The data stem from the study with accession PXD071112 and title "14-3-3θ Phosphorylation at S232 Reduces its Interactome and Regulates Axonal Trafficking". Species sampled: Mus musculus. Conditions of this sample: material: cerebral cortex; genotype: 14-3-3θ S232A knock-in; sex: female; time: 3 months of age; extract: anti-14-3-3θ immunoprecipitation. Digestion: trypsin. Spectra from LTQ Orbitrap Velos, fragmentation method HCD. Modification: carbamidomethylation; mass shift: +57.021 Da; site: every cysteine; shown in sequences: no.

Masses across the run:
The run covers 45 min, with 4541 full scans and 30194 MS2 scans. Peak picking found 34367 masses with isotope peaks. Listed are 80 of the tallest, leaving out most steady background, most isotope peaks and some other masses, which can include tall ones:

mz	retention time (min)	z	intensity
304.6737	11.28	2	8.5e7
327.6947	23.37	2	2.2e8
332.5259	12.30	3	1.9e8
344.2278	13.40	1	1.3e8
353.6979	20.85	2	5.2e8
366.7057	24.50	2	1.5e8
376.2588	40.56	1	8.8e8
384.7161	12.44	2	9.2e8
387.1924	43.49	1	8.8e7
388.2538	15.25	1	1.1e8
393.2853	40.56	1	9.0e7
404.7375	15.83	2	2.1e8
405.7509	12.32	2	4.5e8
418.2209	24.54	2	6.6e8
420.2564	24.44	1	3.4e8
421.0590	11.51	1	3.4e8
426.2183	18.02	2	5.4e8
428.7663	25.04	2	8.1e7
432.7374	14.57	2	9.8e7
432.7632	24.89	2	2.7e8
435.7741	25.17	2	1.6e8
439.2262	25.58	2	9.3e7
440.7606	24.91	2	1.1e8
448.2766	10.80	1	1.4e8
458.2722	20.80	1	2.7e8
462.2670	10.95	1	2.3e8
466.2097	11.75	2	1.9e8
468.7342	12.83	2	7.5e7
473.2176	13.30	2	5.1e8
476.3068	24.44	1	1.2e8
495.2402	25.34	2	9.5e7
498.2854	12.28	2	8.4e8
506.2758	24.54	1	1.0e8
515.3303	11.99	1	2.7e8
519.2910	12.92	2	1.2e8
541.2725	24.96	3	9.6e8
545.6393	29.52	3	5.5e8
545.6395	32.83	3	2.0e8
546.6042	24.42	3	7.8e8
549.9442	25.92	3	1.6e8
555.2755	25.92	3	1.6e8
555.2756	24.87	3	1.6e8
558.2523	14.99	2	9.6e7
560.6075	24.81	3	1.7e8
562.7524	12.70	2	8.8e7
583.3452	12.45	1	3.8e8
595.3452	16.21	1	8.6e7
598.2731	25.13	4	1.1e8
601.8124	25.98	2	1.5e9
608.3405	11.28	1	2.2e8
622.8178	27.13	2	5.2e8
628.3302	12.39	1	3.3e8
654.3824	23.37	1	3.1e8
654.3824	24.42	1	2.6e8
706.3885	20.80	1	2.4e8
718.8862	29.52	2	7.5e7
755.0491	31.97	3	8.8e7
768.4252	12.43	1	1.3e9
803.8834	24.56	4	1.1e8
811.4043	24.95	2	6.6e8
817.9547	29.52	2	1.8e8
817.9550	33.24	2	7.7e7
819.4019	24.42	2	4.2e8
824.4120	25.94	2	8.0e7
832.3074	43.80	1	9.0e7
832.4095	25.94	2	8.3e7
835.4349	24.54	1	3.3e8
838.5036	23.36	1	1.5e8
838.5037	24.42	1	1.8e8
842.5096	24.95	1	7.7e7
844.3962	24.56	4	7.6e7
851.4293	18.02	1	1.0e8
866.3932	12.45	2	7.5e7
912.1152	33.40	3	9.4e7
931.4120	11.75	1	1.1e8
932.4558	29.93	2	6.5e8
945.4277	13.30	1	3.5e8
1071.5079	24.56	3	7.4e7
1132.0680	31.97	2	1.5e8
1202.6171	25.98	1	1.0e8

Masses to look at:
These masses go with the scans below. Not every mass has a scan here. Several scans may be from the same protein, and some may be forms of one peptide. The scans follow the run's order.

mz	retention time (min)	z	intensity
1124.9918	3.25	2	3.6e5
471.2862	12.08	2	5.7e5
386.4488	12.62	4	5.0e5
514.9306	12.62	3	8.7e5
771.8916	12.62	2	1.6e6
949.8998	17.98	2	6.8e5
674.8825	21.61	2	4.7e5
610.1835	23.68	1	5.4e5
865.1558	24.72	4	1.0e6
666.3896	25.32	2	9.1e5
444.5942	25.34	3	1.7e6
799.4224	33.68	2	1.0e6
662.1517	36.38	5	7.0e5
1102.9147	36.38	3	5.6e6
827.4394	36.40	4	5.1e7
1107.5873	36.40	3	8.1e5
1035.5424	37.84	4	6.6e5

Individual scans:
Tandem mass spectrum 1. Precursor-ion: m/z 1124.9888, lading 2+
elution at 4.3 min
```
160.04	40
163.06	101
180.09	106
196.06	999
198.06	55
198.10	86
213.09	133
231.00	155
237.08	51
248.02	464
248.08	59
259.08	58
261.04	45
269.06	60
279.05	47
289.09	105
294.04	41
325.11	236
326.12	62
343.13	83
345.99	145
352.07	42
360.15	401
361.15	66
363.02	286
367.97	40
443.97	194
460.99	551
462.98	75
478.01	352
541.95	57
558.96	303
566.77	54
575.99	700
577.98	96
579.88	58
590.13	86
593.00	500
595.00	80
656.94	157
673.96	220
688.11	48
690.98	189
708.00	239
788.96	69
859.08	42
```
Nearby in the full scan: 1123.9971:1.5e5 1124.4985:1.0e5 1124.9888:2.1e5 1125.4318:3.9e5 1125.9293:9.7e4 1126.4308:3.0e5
Fragment ions: -
Candidate: no confident match

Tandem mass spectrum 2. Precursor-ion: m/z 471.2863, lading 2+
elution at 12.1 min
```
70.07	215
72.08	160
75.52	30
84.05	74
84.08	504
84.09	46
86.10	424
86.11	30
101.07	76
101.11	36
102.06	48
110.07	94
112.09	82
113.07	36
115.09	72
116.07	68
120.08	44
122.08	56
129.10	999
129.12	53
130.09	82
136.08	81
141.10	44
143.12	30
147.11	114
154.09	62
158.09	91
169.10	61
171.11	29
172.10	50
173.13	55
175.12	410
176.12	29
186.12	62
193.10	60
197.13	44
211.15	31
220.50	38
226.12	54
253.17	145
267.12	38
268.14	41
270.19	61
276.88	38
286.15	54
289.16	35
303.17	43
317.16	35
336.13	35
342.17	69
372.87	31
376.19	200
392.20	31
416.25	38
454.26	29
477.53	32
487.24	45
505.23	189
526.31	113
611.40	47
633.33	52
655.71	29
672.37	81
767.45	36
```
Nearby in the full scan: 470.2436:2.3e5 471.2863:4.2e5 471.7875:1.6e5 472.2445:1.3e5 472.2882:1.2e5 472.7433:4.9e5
Fragment ions: 175.12 is y1 +R, 303.17 is y2 +Q, 416.25 is y3 +L, 672.37 is y5 +QQ, 270.19 is b2 +LR, 526.31 is b4 +QQ, 767.45 is b6 +LQ, 158.09 is y1-NH3, 286.15 is y2-NH3, 253.17 is b2-NH3, 84.05 is imm Q-NH3, 86.10 is imm L/I, 101.07 is imm Q, 112.09 is imm R-NH3, 176.12 is y1 13C
Candidate: LRQQLQR
Conf.: 85%
Lower-ranked matches: none in contention
Source protein: Glucocorticoid-induced transcript 1 protein (Glcci1, Q8K3I9) (or a close relative)

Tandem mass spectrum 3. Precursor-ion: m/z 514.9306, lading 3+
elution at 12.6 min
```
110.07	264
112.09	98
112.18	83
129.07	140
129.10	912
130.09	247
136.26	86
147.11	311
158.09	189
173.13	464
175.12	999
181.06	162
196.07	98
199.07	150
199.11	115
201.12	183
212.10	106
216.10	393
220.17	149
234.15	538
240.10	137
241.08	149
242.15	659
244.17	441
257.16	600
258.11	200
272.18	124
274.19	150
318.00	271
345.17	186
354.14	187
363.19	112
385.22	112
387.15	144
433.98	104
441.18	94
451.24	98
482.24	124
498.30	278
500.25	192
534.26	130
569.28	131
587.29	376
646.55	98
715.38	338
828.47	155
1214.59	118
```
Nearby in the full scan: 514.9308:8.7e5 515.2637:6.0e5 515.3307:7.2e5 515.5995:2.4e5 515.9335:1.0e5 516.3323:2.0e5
Fragment ions: 147.11 is y1 +K, 234.15 is y2 +S, 363.19 is y3 +E, 500.25 is y4 +H, 587.29 is y5 +S, 715.38 is y6 +K, 828.47 is y7 +L, 1214.59 is y10 +EEQ, 201.12 is b2 +LS, 129.10 is y1-H2O, 130.09 is y1-NH3, 345.17 is y3-H2O, 482.24 is y4-H2O, 173.13 is a2, 354.14 is internal SHE, 387.15 is internal QEE, 441.18 is internal SHES, 110.07 is imm H
Candidate: LSQEEQLKSHESK
Conf.: 99%
Lower-ranked matches: none in contention
Source protein: PH and SEC7 domain-containing protein 3 (Psd3, Q2PFD7)

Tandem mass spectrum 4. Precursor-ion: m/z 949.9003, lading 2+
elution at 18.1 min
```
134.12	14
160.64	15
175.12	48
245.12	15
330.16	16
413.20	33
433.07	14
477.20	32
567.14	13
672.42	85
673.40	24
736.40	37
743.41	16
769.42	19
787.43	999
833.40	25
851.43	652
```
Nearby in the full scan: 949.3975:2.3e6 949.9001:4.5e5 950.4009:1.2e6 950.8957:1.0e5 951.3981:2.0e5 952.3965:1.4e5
Fragment ions: -
Candidate: unassigned

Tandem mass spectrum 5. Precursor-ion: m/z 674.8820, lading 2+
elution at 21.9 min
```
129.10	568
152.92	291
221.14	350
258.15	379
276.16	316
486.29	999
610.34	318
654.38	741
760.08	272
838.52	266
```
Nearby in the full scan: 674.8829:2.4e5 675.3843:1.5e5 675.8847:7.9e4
Fragment ions: 276.16 is y2 +EK, 129.10 is y1-H2O, 258.15 is y2-H2O
Candidate: KITN[Deamidated]LKITCEK
Conf.: 30%
Lower-ranked matches: KITNLKITCEK isolated at M+1 (25%)
Source protein: Girdin (Ccdc88a, Q5SNZ0), if the peptide is right

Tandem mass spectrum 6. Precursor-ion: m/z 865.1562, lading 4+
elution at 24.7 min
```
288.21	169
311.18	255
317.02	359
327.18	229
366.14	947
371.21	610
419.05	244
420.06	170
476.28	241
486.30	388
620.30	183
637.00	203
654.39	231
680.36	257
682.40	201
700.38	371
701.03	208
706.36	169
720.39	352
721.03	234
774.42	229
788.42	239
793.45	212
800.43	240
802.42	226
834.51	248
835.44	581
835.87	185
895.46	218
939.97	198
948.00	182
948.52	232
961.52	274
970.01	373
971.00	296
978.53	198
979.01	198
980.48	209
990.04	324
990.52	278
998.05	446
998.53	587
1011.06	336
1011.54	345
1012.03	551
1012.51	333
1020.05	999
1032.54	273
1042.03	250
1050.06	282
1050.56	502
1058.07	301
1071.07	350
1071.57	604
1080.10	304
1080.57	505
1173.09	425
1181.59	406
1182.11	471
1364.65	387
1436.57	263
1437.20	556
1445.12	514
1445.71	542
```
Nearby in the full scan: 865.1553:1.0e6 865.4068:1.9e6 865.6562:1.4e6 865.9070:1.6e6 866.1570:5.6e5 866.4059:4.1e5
Fragment ions: 835.44 is y14^2, 1437.20 is b25-H2O^2
Candidate: ESTFLDEGPN[Deamidated]EQEITPLQHTPRSPWASDFK
Conf.: 25%
Lower-ranked matches: ESTFLDEGPNEQEITPLQ[Deamidated]HTPRSPWASDFK (5%); ESTFLDEGPNEQ[Deamidated]EITPLQHTPRSPWASDFK (5%)
Source protein: Microtubule-associated protein 1A (Map1a, Q9QYR6), if the peptide is right

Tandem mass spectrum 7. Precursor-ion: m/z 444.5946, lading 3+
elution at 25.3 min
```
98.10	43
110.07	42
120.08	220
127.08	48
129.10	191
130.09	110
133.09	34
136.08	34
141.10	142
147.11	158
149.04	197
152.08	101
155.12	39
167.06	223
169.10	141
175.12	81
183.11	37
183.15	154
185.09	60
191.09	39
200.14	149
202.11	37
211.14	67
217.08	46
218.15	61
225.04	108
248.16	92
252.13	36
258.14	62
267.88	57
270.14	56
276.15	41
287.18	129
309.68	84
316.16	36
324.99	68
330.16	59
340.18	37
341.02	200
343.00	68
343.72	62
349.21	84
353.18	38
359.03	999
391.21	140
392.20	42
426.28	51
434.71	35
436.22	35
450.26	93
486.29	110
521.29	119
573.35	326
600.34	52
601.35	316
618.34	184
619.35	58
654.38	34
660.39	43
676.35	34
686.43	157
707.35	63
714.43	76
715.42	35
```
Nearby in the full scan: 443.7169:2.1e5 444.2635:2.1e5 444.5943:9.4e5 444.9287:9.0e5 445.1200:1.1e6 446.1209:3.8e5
Fragment ions: 147.11 is y1 +K, 248.16 is y2 +T, 349.21 is y3 +T, 450.26 is y4 +T, 521.29 is y5 +A, 618.34 is y6 +P, 309.68 is y6^2, 391.21 is b3 +FSR, 601.35 is b5 +PL, 714.43 is b6 +L, 129.10 is y1-H2O, 130.09 is y1-NH3, 600.34 is y6-H2O, 573.35 is a5, 686.43 is a6, 252.13 is internal PAT-H2O, 270.14 is internal PAT, 120.08 is imm F
Candidate: FSRPLLPATTTK
Conf.: 99%
Lower-ranked matches: none in contention
Source protein: PH and SEC7 domain-containing protein 3 (Psd3, Q2PFD7)

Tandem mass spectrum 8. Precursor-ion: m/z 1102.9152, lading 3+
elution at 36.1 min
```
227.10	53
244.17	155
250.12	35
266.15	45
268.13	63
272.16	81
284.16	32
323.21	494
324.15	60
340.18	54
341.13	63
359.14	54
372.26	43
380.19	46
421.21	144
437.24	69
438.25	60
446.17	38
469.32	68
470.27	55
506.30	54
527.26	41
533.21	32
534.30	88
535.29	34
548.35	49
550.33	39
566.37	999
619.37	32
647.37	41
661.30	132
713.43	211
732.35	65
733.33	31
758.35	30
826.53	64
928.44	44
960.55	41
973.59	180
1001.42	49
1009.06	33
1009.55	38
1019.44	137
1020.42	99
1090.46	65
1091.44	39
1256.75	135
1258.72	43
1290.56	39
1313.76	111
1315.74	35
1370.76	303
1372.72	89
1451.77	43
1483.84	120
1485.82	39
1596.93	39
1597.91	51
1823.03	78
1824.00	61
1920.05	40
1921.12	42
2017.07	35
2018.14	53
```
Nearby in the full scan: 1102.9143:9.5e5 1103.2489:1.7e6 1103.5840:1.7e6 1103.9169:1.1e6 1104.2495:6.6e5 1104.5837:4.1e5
Fragment ions: 244.17 is y2 +PK, 372.26 is y3 +K, 469.32 is y4 +P, 566.37 is y5 +P, 713.43 is y6 +F, 826.53 is y7 +I, 973.59 is y8 +F, 1256.75 is y11 +PSV, 1313.76 is y12 +G, 1370.76 is y13 +G, 1596.93 is y15 +LL, 1823.03 is y17 +PE, 960.55 is y18^2 +P, 1009.06 is y19^2 +P, 272.16 is b3 +TVA, 1290.56 is b12, 227.10 is internal PE, 266.15 is internal PSV-H2O, 284.16 is internal PSV, 323.21 is internal PPK, 340.18 is internal PEL, 341.13 is internal PTC-H2O, 359.14 is internal PTC, 421.21 is internal PPPE, 437.24 is internal PPEL, 446.17 is internal PSTC, 470.27 is internal FPPK, 661.30 is internal PSTCSK
Candidate: TVAPSTCSKPTCPPPELLGGPSVFIFPPKPK
Conf.: 99%
Lower-ranked matches: none in contention

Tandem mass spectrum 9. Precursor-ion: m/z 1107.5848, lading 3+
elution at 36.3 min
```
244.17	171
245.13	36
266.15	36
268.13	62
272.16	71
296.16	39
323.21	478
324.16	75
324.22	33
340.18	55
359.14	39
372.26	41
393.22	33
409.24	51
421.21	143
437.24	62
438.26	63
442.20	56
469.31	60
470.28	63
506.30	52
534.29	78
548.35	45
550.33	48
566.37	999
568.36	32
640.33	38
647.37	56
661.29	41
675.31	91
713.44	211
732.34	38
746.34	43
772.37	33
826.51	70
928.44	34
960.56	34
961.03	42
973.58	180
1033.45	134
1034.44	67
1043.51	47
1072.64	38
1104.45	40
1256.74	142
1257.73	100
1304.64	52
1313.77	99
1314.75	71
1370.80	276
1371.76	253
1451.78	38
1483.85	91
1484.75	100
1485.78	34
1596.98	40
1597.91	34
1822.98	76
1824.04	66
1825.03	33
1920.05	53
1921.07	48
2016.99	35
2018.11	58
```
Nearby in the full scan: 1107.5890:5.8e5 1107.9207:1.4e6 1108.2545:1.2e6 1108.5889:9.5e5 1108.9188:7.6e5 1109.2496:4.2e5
Against scan 8, this peptide measures about 14.01 Da heavier. The peaks in common include scan 8's y3, y5, y6, y7, y8, y11, y12 and y18^2.
Fragment ions: 244.17 is y2 +PK, 372.26 is y3 +K, 469.31 is y4 +P, 566.37 is y5 +P, 713.44 is y6 +F, 826.51 is y7 +I, 973.58 is y8 +F, 1072.64 is y9 +V, 1256.74 is y11 +PS, 1313.77 is y12 +G, 1370.80 is y13 +G, 1483.85 is y14 +L, 1596.98 is y15 +L, 960.56 is y18^2 +PPE, 272.16 is b3 +TVA, 1043.51 is b10, 1304.64 is b25^2, 928.44 is b9-H2O, 245.13 is internal FP, 323.21 is internal PPK, 324.16 is internal PPE, 340.18 is internal PEL, 359.14 is internal PTC, 421.21 is internal PPPE, 437.24 is internal PPEL, 470.28 is internal FPPK, 534.29 is internal PPPEL, 675.31 is internal PSTCSK[Methyl]
Candidate: TVAPSTCSK[Methyl]PTCPPPELLGGPSVFIFPPKPK
Conf.: 70%
Lower-ranked matches: TVAPSTCSKPTCPPPE[Methyl]LLGGPSVFIFPPKPK (10%)

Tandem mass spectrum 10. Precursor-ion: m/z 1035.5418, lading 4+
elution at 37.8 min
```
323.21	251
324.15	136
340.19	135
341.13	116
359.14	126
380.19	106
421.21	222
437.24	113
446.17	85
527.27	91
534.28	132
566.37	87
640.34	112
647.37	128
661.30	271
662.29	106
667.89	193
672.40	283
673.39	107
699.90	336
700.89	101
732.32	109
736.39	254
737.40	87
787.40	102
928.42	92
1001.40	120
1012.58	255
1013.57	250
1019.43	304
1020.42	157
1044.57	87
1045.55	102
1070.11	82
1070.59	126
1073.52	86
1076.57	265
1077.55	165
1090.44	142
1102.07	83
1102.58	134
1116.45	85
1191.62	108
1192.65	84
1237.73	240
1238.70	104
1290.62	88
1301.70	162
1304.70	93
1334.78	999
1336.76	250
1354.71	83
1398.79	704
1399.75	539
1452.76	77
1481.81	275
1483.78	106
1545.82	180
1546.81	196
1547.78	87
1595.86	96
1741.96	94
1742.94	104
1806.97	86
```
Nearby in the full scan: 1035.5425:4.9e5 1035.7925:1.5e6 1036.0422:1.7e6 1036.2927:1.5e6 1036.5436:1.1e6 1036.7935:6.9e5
Fragment ions: 736.39 is y6, 1076.57 is y9 +PKD, 1301.70 is y11 +PK, 1398.79 is y12 +P, 699.90 is y12^2, 1545.82 is y13 +F, 1102.07 is y20^2, 672.40 is y6-CH4SO, 667.89 is y12-CH4SO^2, 1546.81 is y28-H2O^2, 1595.86 is y29-NH3^2, 1102.58 is y20^2 13C
Candidate: TVAPSTCSKPTCPPPELLGGPSVFIFPPKPKDTLM[Oxidation]ISR
Conf.: 40%
Lower-ranked matches: none in contention

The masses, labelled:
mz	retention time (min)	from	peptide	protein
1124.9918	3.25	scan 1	unknown	-
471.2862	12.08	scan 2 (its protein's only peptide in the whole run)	LRQQLQR	Glcci1 (or a close relative) (rests on one peptide)
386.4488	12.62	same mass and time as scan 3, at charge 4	LSQEEQLKSHESK	Psd3
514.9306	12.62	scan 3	LSQEEQLKSHESK	Psd3
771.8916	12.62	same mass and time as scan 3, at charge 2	LSQEEQLKSHESK	Psd3
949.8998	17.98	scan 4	unknown	-
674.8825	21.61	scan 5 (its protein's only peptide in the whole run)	KITN[Deamidated]LKITCEK (only a guess)	Ccdc88a, if the peptide is right (rests on one peptide)
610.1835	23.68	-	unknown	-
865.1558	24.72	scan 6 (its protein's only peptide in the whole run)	ESTFLDEGPN[Deamidated]EQEITPLQHTPRSPWASDFK (only a guess)	Map1a, if the peptide is right (rests on one peptide)
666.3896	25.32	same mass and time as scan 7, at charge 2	FSRPLLPATTTK	Psd3
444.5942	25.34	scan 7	FSRPLLPATTTK	Psd3
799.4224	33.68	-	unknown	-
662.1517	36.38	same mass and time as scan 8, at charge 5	TVAPSTCSKPTCPPPELLGGPSVFIFPPKPK	-
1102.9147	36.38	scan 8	TVAPSTCSKPTCPPPELLGGPSVFIFPPKPK	-
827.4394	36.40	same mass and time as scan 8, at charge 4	TVAPSTCSKPTCPPPELLGGPSVFIFPPKPK	-
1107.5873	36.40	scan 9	TVAPSTCSK[Methyl]PTCPPPELLGGPSVFIFPPKPK (uncertain)	-
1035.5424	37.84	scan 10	TVAPSTCSKPTCPPPELLGGPSVFIFPPKPKDTLM[Oxidation]ISR (only a guess)	-

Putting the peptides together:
- Scans 3 and 7: 2 peptides of PH and SEC7 domain-containing protein 3 (Psd3, Q2PFD7). These scans cover residues 904-928 of its 1037 residues.